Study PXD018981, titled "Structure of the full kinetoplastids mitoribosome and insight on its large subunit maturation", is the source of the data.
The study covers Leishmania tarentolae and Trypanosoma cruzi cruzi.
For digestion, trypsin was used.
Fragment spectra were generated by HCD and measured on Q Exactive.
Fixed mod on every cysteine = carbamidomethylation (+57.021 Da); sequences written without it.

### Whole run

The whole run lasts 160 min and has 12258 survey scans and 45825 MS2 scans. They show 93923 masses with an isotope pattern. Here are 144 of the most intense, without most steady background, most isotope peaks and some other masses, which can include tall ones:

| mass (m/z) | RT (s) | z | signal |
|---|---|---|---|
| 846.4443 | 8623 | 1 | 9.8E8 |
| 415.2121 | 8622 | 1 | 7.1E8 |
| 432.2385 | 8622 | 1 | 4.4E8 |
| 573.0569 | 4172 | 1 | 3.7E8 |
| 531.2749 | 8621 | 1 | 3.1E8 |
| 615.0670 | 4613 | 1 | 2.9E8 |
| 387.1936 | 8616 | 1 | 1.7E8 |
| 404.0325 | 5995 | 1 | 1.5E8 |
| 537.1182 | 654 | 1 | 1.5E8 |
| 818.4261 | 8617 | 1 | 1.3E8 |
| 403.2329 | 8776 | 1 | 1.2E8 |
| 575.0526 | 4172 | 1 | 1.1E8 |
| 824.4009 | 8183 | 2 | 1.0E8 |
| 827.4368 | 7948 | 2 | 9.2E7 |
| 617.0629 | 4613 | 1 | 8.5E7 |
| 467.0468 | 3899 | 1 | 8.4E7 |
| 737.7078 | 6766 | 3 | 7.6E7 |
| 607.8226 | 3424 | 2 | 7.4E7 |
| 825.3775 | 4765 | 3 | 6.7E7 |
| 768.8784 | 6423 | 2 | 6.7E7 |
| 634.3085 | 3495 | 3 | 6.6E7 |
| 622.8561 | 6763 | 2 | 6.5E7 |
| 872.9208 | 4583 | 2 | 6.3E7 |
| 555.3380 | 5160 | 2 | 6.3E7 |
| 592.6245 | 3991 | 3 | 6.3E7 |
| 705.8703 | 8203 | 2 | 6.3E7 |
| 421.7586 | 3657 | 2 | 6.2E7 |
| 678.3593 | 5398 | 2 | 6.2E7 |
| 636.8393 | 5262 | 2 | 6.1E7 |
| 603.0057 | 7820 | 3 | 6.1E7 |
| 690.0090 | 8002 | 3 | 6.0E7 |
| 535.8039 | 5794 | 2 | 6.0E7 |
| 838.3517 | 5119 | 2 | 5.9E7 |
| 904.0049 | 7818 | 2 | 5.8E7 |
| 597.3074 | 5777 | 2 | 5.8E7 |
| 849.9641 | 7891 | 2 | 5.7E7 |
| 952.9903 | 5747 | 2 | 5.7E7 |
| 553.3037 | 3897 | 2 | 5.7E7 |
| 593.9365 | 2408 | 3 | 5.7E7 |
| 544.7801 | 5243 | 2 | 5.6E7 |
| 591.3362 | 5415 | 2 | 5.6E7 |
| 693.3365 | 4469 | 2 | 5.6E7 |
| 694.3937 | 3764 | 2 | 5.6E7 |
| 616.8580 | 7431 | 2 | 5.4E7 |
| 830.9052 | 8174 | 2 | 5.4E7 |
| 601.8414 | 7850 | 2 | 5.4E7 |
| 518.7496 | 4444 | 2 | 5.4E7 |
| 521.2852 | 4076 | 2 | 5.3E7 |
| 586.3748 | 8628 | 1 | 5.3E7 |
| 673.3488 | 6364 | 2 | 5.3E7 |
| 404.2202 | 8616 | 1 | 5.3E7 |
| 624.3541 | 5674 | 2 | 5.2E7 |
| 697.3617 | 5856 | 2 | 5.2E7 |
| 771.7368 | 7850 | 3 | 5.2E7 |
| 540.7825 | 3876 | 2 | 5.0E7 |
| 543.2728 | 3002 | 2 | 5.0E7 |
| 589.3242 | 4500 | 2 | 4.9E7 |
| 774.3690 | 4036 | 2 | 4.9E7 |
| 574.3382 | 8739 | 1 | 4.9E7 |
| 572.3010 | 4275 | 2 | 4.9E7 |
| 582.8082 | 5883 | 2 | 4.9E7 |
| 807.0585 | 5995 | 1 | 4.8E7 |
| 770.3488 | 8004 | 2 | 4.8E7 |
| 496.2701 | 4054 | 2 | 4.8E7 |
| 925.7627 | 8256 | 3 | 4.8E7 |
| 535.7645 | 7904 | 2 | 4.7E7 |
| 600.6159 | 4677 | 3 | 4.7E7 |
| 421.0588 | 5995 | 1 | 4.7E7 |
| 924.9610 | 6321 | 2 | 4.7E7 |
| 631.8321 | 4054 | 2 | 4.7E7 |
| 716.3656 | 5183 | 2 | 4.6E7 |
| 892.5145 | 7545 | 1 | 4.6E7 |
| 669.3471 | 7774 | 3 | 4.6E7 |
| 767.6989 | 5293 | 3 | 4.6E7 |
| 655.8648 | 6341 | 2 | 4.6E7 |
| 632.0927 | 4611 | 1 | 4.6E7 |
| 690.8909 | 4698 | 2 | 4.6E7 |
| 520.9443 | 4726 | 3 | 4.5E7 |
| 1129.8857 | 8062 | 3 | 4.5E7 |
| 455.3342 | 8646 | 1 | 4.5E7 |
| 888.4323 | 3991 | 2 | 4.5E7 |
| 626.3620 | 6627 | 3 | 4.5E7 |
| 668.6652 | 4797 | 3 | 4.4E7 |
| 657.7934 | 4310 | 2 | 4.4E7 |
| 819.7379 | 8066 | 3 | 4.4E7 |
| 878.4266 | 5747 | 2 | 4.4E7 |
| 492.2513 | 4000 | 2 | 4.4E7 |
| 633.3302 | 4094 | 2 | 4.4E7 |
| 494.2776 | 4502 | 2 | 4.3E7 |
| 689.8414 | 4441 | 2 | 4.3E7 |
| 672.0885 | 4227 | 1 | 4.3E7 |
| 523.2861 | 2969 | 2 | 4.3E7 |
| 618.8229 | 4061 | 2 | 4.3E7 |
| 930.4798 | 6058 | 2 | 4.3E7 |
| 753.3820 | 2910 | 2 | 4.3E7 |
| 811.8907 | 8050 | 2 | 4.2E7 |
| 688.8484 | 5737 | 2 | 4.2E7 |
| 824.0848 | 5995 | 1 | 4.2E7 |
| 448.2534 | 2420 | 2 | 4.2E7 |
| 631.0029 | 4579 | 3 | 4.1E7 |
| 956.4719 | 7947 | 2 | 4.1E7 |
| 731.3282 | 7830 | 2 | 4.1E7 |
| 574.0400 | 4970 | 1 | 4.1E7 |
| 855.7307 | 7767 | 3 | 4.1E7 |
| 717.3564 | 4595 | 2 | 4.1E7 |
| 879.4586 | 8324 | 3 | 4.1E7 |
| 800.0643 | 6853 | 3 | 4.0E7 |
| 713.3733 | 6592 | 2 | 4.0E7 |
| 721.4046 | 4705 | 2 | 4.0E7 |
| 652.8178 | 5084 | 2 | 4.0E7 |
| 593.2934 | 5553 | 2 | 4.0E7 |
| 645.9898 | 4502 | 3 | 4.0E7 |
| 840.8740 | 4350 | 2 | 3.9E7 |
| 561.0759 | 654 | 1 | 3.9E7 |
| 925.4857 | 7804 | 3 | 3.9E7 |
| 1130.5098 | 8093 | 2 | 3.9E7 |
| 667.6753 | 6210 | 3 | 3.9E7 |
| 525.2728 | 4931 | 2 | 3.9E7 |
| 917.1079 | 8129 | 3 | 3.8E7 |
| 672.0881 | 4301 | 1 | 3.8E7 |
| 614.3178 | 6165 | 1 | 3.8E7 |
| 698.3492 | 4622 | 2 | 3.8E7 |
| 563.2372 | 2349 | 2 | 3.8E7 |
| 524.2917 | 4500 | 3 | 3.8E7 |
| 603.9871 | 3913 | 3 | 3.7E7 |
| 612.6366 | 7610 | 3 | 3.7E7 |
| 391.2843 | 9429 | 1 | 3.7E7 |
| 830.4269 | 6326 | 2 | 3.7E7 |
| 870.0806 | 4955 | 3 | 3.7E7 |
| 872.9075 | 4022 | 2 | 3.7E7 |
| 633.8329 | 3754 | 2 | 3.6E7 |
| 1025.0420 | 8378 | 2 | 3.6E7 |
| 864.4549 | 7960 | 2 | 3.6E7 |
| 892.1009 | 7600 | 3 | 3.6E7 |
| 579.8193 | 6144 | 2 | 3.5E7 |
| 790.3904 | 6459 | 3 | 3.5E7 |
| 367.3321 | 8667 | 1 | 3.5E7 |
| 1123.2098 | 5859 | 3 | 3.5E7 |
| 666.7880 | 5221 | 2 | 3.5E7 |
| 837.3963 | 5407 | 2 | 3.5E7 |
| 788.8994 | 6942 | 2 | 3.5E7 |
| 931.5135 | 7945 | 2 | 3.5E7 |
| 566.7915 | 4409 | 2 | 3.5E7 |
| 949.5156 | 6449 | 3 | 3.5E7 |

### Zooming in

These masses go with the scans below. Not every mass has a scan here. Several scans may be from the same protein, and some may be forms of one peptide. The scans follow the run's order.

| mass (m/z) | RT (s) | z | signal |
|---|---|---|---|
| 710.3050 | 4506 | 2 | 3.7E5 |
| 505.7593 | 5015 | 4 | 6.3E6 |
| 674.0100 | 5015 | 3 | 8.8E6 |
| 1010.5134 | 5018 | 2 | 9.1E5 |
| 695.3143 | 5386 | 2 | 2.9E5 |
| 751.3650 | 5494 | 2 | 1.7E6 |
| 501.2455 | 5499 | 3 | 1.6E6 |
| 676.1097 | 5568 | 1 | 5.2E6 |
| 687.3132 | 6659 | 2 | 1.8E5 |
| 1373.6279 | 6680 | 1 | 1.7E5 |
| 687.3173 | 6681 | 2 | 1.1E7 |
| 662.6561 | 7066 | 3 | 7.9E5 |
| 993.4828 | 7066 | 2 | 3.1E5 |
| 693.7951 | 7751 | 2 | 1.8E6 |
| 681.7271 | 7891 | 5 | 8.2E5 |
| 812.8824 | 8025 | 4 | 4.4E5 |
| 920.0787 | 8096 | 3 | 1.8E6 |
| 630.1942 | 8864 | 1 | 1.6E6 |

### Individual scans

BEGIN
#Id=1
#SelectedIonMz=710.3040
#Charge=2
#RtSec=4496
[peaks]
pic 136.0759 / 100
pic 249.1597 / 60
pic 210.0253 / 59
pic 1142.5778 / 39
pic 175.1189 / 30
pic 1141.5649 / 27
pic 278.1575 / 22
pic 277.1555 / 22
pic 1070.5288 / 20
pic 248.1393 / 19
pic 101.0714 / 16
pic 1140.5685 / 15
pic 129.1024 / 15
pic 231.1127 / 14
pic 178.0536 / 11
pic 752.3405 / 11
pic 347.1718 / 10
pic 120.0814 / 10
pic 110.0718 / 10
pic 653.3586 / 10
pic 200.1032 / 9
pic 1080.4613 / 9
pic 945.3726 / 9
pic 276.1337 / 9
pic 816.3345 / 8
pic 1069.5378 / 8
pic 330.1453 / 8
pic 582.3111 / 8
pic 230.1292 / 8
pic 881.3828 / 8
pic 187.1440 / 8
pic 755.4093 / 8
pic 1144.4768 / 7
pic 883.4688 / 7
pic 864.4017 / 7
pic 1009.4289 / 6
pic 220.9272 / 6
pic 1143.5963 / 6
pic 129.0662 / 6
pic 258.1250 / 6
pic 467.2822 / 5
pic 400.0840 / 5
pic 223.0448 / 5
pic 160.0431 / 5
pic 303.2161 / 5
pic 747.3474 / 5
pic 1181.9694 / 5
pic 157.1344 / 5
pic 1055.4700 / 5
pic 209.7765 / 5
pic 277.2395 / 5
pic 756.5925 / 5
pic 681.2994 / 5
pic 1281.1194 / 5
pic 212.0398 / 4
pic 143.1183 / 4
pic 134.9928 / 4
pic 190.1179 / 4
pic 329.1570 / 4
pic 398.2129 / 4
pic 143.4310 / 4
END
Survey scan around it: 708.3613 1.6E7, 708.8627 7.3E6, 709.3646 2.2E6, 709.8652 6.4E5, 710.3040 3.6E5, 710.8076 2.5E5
Proposed peptides:
1) QFAQEAM[Oxidation]YMER: possible
2) QFAQEAMYM[Oxidation]ER: unlikely
Matched peaks for the leading candidate:
  101.0714 a1
  120.0814 imm(F)
  136.0759 imm(Y)
  175.1189 y1
  248.1393 a2
  258.1250 b2-H2O
  276.1337 b2
  329.1570 b3-H2O
  330.1453 b3-NH3
  347.1718 b3
  681.2994 y5-CH4SO
  752.3405 y6-CH4SO
  816.3345 y6
  881.3828 y7-CH4SO
  945.3726 y7
  1144.4768 y9

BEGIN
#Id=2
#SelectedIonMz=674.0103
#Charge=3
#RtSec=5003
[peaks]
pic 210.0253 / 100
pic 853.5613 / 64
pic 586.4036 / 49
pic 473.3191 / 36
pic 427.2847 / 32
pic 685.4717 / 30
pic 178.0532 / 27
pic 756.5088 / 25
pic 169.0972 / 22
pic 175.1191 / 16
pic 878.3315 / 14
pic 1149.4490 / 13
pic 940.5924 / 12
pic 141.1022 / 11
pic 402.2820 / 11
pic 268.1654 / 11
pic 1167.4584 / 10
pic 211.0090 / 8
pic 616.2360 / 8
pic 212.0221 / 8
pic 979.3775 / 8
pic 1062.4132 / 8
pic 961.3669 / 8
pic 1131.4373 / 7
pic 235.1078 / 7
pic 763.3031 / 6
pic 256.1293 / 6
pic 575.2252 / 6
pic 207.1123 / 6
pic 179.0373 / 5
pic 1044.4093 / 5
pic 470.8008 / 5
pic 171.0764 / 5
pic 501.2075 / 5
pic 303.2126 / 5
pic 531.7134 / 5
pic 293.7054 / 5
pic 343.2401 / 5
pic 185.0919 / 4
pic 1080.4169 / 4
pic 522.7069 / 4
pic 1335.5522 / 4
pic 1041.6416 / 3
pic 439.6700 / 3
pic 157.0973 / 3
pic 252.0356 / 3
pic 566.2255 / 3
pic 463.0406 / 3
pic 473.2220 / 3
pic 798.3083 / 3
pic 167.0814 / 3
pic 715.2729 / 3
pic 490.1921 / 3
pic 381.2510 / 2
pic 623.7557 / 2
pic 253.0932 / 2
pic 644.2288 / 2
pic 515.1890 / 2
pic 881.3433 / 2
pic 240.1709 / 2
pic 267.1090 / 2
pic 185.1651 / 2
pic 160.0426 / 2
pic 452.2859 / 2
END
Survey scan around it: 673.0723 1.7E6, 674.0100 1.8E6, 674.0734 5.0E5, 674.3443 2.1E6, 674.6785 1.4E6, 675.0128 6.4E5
Proposed peptides:
1) YAEHDFDTTSPAVLAVKR: confident
Matched peaks:
  141.1022 internal-PA-CO
  157.0973 internal-SP-CO
  167.0814 internal-SP-H2O
  169.0972 internal-PA
  175.1191 y1
  185.0919 internal-SP
  207.1123 a2
  235.1078 b2
  253.0932 internal-HD
  256.1293 internal-SPA
  267.1090 internal-EH
  268.1654 internal-PAV
  293.7054 y5++
  303.2126 y2
  343.2401 y6++
  381.2510 internal-PAVL
  402.2820 y3
  427.2847 y8++
  439.6700 b7++
  452.2859 internal-PAVLA
  470.8008 y9++
  473.3191 y4
  490.1921 b8++
  501.2075 b4
  515.1890 internal-HDFD
  531.7134 b9-H2O++
  575.2252 b10-H2O++
  586.4036 y5
  616.2360 b5
  623.7557 b11-H2O++
  685.4717 y6
  756.5088 y7
  763.3031 b6
  853.5613 y8
  878.3315 b7
  940.5924 y9
  961.3669 b8-H2O
  979.3775 b8
  1041.6416 y10
  1062.4132 b9-H2O
  1080.4169 b9
  1149.4490 b10-H2O
  1167.4584 b10
  1335.5522 b12

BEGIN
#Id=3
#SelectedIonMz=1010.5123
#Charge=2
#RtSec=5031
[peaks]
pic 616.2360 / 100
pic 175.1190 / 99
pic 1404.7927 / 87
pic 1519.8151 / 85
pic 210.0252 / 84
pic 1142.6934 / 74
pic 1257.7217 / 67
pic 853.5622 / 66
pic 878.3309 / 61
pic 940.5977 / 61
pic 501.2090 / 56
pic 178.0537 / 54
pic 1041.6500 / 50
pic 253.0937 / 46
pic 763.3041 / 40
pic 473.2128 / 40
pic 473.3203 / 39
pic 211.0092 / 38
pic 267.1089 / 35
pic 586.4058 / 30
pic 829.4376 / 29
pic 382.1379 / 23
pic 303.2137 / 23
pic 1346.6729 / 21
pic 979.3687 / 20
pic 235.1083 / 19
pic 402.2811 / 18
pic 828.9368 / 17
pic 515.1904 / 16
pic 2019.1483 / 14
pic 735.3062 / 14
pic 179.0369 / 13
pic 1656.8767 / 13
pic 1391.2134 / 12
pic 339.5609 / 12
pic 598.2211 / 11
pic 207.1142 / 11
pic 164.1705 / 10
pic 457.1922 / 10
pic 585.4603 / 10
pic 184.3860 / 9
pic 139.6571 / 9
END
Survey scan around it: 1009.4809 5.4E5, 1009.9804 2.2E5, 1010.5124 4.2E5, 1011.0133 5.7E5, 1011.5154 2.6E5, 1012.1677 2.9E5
The same neutral mass as scan 2, at another charge and at about the same time. The peaks in common include that scan's y1, y2, y3, y4, y5, y8, y9 and y10.
Proposed peptides:
1) YAEHDFDTTSPAVLAVKR: confident
Matched peaks:
  175.1190 y1
  207.1142 a2
  235.1083 b2
  253.0937 internal-HD
  267.1089 internal-EH
  303.2137 y2
  382.1379 internal-EHD
  402.2811 y3
  473.2128 a4
  473.3203 y4
  501.2090 b4
  515.1904 internal-HDFD
  586.4058 y5
  598.2211 b5-H2O
  616.2360 b5
  735.3062 a6
  763.3041 b6
  828.9368 y15++
  829.4376 y15++ M+1
  853.5622 y8
  878.3309 b7
  940.5977 y9
  979.3687 b8
  1041.6500 y10
  1142.6934 y11
  1257.7217 y12
  1404.7927 y13
  1519.8151 y14
  1656.8767 y15

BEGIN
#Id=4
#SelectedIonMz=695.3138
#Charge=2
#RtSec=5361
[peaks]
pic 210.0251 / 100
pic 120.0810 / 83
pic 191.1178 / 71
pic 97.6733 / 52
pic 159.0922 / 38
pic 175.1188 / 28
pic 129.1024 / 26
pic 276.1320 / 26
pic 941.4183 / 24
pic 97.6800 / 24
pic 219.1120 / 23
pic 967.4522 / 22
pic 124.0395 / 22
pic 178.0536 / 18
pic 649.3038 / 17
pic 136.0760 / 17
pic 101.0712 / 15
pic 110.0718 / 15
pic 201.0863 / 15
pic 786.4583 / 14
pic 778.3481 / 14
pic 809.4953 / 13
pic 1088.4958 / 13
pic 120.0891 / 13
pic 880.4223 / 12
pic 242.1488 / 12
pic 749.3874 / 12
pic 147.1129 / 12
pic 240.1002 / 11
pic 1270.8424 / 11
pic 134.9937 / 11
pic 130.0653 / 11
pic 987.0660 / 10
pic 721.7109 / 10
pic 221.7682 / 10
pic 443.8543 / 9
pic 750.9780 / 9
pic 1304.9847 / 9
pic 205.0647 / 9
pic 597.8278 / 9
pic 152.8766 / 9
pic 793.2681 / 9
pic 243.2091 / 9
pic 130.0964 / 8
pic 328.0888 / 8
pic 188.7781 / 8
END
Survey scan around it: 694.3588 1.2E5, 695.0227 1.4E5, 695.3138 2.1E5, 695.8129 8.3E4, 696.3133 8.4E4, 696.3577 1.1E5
Proposed peptides:
1) AFGM[Oxidation]SMMTIQEK: confident
Matched peaks:
  101.0712 imm(Q)
  120.0810 imm(F)
  129.1024 y1-H2O
  147.1129 y1
  191.1178 a2
  219.1120 b2
  276.1320 b3
  749.3874 y6
  880.4223 y7
  967.4522 y8

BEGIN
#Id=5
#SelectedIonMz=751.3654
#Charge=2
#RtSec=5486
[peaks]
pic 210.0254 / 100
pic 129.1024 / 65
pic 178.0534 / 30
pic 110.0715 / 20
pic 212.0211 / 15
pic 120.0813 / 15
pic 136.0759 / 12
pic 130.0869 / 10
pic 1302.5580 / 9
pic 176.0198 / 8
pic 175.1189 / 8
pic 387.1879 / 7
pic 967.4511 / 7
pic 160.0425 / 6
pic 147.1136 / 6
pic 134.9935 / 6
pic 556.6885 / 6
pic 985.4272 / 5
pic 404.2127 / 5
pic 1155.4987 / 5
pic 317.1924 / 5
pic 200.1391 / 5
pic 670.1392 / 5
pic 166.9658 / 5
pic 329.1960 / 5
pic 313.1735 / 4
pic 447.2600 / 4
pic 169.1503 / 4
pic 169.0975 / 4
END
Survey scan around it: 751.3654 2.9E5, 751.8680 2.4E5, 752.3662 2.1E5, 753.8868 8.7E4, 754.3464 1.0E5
Proposed peptides:
1) KAFGMSMMTIQEK: confident
Matched peaks:
  120.0813 imm(F)
  129.1024 y1-H2O
  130.0869 y1-NH3
  147.1136 y1
  200.1391 b2
  329.1960 b3-H2O
  387.1879 y3-NH3
  404.2127 y3
  967.4511 y8
  985.4272 b9
  1155.4987 y10

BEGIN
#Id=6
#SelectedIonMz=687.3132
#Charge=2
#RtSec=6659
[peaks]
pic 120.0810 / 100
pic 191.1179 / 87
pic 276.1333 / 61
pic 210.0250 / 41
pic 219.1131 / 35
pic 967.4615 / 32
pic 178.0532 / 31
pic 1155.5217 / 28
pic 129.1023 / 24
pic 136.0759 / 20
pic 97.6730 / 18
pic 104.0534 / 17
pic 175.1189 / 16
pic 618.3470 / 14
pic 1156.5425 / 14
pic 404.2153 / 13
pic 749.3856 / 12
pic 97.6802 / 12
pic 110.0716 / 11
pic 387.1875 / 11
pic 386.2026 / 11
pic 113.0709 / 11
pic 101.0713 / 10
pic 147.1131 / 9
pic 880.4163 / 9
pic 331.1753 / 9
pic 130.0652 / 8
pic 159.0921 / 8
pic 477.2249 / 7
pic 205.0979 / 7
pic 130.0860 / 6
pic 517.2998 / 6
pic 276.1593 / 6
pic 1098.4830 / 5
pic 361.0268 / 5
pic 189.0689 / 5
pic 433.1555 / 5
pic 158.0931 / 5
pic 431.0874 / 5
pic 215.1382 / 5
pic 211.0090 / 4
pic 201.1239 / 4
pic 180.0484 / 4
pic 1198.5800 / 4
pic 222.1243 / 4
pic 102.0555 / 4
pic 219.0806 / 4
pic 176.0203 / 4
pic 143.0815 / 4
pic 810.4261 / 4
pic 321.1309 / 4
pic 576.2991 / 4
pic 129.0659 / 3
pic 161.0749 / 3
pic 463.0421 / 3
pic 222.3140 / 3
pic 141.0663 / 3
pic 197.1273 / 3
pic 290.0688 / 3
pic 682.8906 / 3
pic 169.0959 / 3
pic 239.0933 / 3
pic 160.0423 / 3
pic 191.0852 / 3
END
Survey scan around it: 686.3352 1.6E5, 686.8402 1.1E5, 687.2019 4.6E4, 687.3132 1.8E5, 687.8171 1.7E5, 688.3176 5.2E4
Compared with scan 4, the neutral mass is about 16.00 Da lighter. The peaks in common include scan 4's b2, b3, y1, y6 and y8.
Proposed peptides:
1) AFGMSMMTIQEK: probable
Matched peaks:
  101.0713 imm(Q)
  102.0555 imm(E)
  104.0534 imm(M)
  120.0810 imm(F)
  129.1023 y1-H2O
  130.0860 y1-NH3
  147.1131 y1
  161.0749 internal-GM-CO
  189.0689 internal-GM
  191.0852 internal-MS-CO
  191.1179 a2
  197.1273 internal-TI-H2O
  205.0979 internal-FG
  215.1382 internal-TI
  219.0806 internal-MS
  219.1131 b2
  276.1333 b3
  276.1593 y2
  386.2026 y3-H2O
  387.1875 y3-NH3
  404.2153 y3
  517.2998 y4
  618.3470 y5
  749.3856 y6
  967.4615 y8
  1098.4830 b10
  1155.5217 y10

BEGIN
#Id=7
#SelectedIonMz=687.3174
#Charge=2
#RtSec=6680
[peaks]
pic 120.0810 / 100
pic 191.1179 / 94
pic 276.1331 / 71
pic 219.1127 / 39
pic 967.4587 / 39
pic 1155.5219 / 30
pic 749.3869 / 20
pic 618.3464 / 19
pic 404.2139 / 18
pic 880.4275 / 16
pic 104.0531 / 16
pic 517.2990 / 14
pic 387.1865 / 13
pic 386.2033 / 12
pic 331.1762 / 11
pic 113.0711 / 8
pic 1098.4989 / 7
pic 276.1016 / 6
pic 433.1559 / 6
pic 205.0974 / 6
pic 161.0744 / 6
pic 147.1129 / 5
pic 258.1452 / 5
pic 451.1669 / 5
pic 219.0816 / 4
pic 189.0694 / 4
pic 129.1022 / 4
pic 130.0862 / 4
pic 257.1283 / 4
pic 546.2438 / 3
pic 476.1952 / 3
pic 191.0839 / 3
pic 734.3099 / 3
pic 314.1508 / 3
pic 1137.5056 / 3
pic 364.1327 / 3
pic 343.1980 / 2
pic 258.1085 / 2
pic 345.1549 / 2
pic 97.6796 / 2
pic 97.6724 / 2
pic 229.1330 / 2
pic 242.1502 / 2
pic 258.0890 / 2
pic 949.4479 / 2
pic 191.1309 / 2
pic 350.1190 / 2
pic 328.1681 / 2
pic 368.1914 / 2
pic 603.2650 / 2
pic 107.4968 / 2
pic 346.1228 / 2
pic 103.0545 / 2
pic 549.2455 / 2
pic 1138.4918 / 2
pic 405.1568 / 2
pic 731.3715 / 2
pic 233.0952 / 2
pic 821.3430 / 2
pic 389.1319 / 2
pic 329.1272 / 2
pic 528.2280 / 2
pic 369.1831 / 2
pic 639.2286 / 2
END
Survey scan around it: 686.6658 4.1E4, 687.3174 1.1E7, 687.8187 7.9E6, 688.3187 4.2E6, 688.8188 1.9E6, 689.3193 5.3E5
The same precursor as scan 6 and at about the same time. Shared peaks include scan 6's b3, y1, y3, y4, y5, y6, y8 and y10.
Proposed peptides:
1) AFGMSMMTIQEK: confident
Matched peaks:
  104.0531 imm(M)
  120.0810 imm(F)
  129.1022 y1-H2O
  130.0862 y1-NH3
  147.1129 y1
  161.0744 internal-GM-CO
  189.0694 internal-GM
  191.0839 internal-MS-CO
  191.1179 a2
  205.0974 internal-FG
  219.0816 internal-MS
  219.1127 b2
  233.0952 internal-MT
  242.1502 internal-IQ
  258.0890 internal-GMS-H2O
  258.1085 internal-QE
  258.1452 y2-H2O
  276.1016 internal-GMS
  276.1331 b3
  343.1980 internal-TIQ
  350.1190 internal-MSM
  386.2033 y3-H2O
  387.1865 y3-NH3
  404.2139 y3
  451.1669 internal-SMMT
  476.1952 b5-H2O
  517.2990 y4
  618.3464 y5
  731.3715 y6-H2O
  749.3869 y6
  880.4275 y7
  949.4479 y8-H2O
  967.4587 y8
  1137.5056 y10-H2O
  1138.4918 y10-NH3
  1155.5219 y10

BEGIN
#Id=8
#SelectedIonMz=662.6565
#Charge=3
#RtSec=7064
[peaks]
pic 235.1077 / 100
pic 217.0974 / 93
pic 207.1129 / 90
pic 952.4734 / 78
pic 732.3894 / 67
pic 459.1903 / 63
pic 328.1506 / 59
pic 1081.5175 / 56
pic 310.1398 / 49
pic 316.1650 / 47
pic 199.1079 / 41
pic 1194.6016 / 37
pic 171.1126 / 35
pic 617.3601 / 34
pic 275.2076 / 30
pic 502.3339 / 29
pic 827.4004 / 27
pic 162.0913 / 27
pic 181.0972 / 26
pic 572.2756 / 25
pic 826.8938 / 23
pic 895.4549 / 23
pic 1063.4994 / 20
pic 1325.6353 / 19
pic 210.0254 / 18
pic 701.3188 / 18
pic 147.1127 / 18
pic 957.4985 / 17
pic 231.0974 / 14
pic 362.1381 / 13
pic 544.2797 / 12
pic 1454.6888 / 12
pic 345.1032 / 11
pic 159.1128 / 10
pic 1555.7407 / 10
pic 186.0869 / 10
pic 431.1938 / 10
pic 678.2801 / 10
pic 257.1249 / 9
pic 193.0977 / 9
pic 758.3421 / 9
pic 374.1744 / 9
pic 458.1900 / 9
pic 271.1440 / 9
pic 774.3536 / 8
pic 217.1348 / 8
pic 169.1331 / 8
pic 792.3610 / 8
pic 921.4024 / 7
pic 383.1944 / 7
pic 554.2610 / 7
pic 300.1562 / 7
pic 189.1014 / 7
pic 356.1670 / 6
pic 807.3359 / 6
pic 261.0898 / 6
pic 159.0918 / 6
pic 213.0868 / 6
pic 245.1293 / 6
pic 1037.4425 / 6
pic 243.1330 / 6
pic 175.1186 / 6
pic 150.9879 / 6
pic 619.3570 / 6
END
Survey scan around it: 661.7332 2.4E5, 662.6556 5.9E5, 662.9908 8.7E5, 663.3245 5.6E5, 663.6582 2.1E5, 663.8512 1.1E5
Proposed peptides:
1) FSVPTEMLEGYN[Deamidated]DNIKK: confident
Matched peaks:
  147.1127 y1
  171.1126 internal-PT-CO
  181.0972 internal-PT-H2O
  199.1079 internal-PT
  207.1129 a2
  213.0868 internal-TE-H2O
  217.0974 b2-H2O
  217.1348 internal-ML-CO
  231.0974 internal-TE
  235.1077 b2
  243.1330 internal-LE
  245.1293 internal-ML
  261.0898 internal-EM
  275.2076 y2
  300.1562 internal-LEG
  310.1398 internal-PTE-H2O
  316.1650 b3-H2O
  328.1506 internal-PTE
  345.1032 internal-N[Deamidated]DN
  356.1670 internal-EML-H2O
  362.1381 internal-TEM
  374.1744 internal-EML
  431.1938 internal-MLEG
  458.1900 internal-N[Deamidated]DNI
  459.1903 internal-PTEM
  502.3339 y4
  572.2756 internal-PTEML
  617.3601 y5
  701.3188 internal-PTEMLE
  732.3894 y6
  774.3536 b7-H2O
  792.3610 b7
  826.8938 y14++
  827.4004 y14++ M+1
  895.4549 y7
  952.4734 y8
  1063.4994 y9-H2O
  1081.5175 y9
  1194.6016 y10
  1325.6353 y11
  1454.6888 y12
  1555.7407 y13

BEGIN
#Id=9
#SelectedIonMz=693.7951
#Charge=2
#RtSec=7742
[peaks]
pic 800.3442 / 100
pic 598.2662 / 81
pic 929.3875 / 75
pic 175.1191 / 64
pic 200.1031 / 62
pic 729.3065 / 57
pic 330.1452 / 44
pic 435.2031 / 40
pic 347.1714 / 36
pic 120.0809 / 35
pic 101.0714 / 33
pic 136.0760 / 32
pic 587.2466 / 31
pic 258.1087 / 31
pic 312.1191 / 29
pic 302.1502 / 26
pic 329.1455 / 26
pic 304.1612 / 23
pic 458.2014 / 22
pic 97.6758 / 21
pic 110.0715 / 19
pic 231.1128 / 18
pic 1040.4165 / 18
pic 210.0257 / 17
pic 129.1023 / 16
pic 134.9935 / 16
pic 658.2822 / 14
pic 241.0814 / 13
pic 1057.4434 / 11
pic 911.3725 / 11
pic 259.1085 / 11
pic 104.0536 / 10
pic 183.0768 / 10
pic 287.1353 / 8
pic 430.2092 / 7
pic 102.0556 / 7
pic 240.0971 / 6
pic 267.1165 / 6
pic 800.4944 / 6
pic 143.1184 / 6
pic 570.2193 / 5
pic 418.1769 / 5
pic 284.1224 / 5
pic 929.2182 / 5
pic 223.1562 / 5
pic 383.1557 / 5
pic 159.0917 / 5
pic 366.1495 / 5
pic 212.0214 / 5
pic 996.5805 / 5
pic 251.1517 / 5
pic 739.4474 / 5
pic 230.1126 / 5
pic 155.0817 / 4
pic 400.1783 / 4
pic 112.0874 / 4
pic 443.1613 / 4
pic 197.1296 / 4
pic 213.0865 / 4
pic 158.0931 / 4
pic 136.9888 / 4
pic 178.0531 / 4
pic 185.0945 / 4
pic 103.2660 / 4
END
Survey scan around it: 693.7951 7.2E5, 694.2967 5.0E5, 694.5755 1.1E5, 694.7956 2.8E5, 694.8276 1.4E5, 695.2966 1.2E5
Proposed peptides:
1) [Gln->pyro-Glu]-QFAQEAMYMER: confident
Matched peaks:
  101.0714 imm(Q)
  102.0556 imm(E)
  104.0536 imm(M)
  112.0874 imm(R-NH3)
  120.0809 imm(F)
  136.0760 imm(Y)
  158.0931 y1-NH3
  175.1191 y1
  200.1031 internal-AQ
  230.1126 internal-QE-CO
  231.1128 a2
  240.0971 internal-QE-H2O
  258.1087 internal-QE
  259.1085 b2
  287.1353 y2-NH3
  302.1502 a3
  304.1612 y2
  329.1455 internal-AQE
  330.1452 b3
  347.1714 internal-FAQ
  366.1495 internal-AMY
  418.1769 y3-NH3
  430.2092 a4
  435.2031 y3
  458.2014 b4
  570.2193 b5-NH3
  587.2466 b5
  598.2662 y4
  658.2822 b6
  729.3065 y5
  800.3442 y6
  911.3725 y7-H2O
  929.3875 y7
  1040.4165 y8-NH3
  1057.4434 y8

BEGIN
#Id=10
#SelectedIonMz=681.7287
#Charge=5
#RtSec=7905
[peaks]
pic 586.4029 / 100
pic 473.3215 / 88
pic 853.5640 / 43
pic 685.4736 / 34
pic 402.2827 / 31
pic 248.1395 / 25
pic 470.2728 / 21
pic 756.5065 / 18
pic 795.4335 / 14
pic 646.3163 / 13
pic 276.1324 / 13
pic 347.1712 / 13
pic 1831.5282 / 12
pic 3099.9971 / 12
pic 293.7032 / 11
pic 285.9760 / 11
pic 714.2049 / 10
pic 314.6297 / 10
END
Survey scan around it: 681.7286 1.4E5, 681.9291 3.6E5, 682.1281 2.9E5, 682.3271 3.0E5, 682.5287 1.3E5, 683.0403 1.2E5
Relative to scan 3, this peptide measures about 1384.60 Da heavier. The peaks in common include that scan's y3, y4, y5 and y8.
Proposed peptides:
1) QFAQEAMYMERYAEHDFDTTSPAVLAVKR: probable
Matched peaks:
  248.1395 a2
  276.1324 b2
  293.7032 y5++
  347.1712 b3
  402.2827 y3
  473.3215 y4
  586.4029 y5
  685.4736 y6
  756.5065 y7
  853.5640 y8

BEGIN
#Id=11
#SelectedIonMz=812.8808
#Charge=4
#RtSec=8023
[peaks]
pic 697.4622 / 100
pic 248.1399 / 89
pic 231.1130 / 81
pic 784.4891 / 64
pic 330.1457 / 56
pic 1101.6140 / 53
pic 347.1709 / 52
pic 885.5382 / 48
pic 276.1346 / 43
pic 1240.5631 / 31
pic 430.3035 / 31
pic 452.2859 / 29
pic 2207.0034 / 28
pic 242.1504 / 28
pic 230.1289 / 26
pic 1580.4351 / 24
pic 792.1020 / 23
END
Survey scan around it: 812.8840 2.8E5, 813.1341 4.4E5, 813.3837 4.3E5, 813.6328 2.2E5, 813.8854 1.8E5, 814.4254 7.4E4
Against scan 10, the neutral mass is about 156.11 Da lighter. Recurring here: that scan's b2 and b3. Shifted by that mass: scan 10's y8 to 697.4622 (y7 here).
Proposed peptides:
1) QFAQEAMYMERYAEHDFDTTSPAVLAVK: probable
Matched peaks:
  248.1399 a2
  276.1346 b2
  330.1457 b3-NH3
  347.1709 b3
  430.3035 y4
  452.2859 internal-PAVLA
  697.4622 y7
  784.4891 y8
  885.5382 y9
  1101.6140 y11

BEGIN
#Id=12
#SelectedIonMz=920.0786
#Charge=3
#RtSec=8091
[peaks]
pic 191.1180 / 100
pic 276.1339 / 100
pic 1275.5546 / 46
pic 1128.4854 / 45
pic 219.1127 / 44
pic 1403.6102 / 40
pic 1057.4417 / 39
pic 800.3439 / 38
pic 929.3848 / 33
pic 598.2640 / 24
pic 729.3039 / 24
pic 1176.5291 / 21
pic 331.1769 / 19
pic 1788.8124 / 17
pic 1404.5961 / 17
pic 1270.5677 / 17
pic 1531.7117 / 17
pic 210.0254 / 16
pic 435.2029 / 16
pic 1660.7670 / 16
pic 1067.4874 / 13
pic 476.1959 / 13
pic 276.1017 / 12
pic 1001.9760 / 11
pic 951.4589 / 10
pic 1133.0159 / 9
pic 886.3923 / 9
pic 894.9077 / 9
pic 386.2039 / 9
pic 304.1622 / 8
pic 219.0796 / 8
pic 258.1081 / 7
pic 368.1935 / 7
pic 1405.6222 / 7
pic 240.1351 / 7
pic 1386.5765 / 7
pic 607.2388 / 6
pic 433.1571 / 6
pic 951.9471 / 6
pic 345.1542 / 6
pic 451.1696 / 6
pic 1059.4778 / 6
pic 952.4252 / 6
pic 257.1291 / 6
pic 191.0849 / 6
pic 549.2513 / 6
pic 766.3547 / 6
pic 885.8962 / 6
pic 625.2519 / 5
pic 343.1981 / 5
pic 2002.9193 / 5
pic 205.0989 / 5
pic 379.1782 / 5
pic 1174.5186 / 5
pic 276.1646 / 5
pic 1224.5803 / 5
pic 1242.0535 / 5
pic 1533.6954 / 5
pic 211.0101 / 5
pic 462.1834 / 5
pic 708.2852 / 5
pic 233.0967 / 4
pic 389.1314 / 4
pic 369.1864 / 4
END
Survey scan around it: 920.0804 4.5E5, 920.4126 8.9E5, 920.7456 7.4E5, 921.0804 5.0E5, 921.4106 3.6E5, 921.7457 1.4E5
Against scan 7, this peptide measures about 1384.59 Da heavier. Shared peaks include scan 7's b2 and b3. Shifted by that mass: scan 7's y1 to 1531.7117 (y12 here), y3 to 1788.8124 (y14 here), y5 to 2002.9193 (y16 here).
Proposed peptides:
1) AFGMSMMTIQEKQFAQEAMYMER: confident
Matched peaks:
  191.0849 internal-MS-CO
  191.1180 a2
  205.0989 internal-FG
  219.0796 internal-MS
  219.1127 b2
  233.0967 internal-MT
  258.1081 internal-QE
  276.1017 internal-GMS
  276.1339 b3
  304.1622 y2
  343.1981 internal-TIQ
  368.1935 internal-QEK-H2O
  386.2039 internal-QEK
  435.2029 y3
  451.1696 internal-SMMT
  476.1959 b5-H2O
  598.2640 y4
  607.2388 b6-H2O
  625.2519 b6
  729.3039 y5
  766.3547 y12++
  800.3439 y6
  885.8962 y14-H2O++
  886.3923 y14-NH3++
  894.9077 y14++
  929.3848 y7
  951.4589 y15++
  952.4252 b9-H2O
  1001.9760 y16++
  1057.4417 y8
  1067.4874 y17++
  1128.4854 y9
  1133.0159 y18++
  1176.5291 y19++
  1242.0535 y20++
  1270.5677 y21++
  1275.5546 y10
  1386.5765 y11-NH3
  1403.6102 y11
  1531.7117 y12
  1660.7670 y13
  1788.8124 y14
  2002.9193 y16

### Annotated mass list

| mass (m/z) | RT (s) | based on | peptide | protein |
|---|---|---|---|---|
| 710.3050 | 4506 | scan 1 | QFAQEAM[Oxidation]YMER (site uncertain) | Uncharacterized protein (A0A640KEI6) |
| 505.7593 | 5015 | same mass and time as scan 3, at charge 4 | YAEHDFDTTSPAVLAVKR | Uncharacterized protein (A0A640KEI6) |
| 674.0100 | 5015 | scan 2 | YAEHDFDTTSPAVLAVKR | Uncharacterized protein (A0A640KEI6) |
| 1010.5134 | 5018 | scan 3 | YAEHDFDTTSPAVLAVKR | Uncharacterized protein (A0A640KEI6) |
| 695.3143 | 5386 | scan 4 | AFGM[Oxidation]SMMTIQEK | Uncharacterized protein (A0A640KEI6) |
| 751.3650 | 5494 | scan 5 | KAFGMSMMTIQEK | Uncharacterized protein (A0A640KEI6) |
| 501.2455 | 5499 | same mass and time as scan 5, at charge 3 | KAFGMSMMTIQEK | Uncharacterized protein (A0A640KEI6) |
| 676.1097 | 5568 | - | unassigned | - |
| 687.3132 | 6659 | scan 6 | AFGMSMMTIQEK | Uncharacterized protein (A0A640KEI6) |
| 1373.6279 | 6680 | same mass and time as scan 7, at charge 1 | AFGMSMMTIQEK | Uncharacterized protein (A0A640KEI6) |
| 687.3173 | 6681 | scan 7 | AFGMSMMTIQEK | Uncharacterized protein (A0A640KEI6) |
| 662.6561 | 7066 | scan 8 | FSVPTEMLEGYN[Deamidated]DNIKK | Uncharacterized protein (A0A640KEI6) |
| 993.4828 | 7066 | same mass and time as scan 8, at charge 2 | FSVPTEMLEGYN[Deamidated]DNIKK | Uncharacterized protein (A0A640KEI6) |
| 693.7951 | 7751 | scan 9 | [Gln->pyro-Glu]-QFAQEAMYMER | Uncharacterized protein (A0A640KEI6) |
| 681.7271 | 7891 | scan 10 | QFAQEAMYMERYAEHDFDTTSPAVLAVKR | Uncharacterized protein (A0A640KEI6) |
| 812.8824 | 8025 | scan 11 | QFAQEAMYMERYAEHDFDTTSPAVLAVK | Uncharacterized protein (A0A640KEI6) |
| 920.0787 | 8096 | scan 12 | AFGMSMMTIQEKQFAQEAMYMER | Uncharacterized protein (A0A640KEI6) |
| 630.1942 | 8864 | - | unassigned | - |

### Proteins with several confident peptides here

- Scans 1, 2, 3, 4, 5, 6, 7, 8, 9, 10, 11 and 12: 8 peptides of Uncharacterized protein (LtaPh_2005600, A0A640KEI6). These scans cover residues 171-228 of its 429 residues.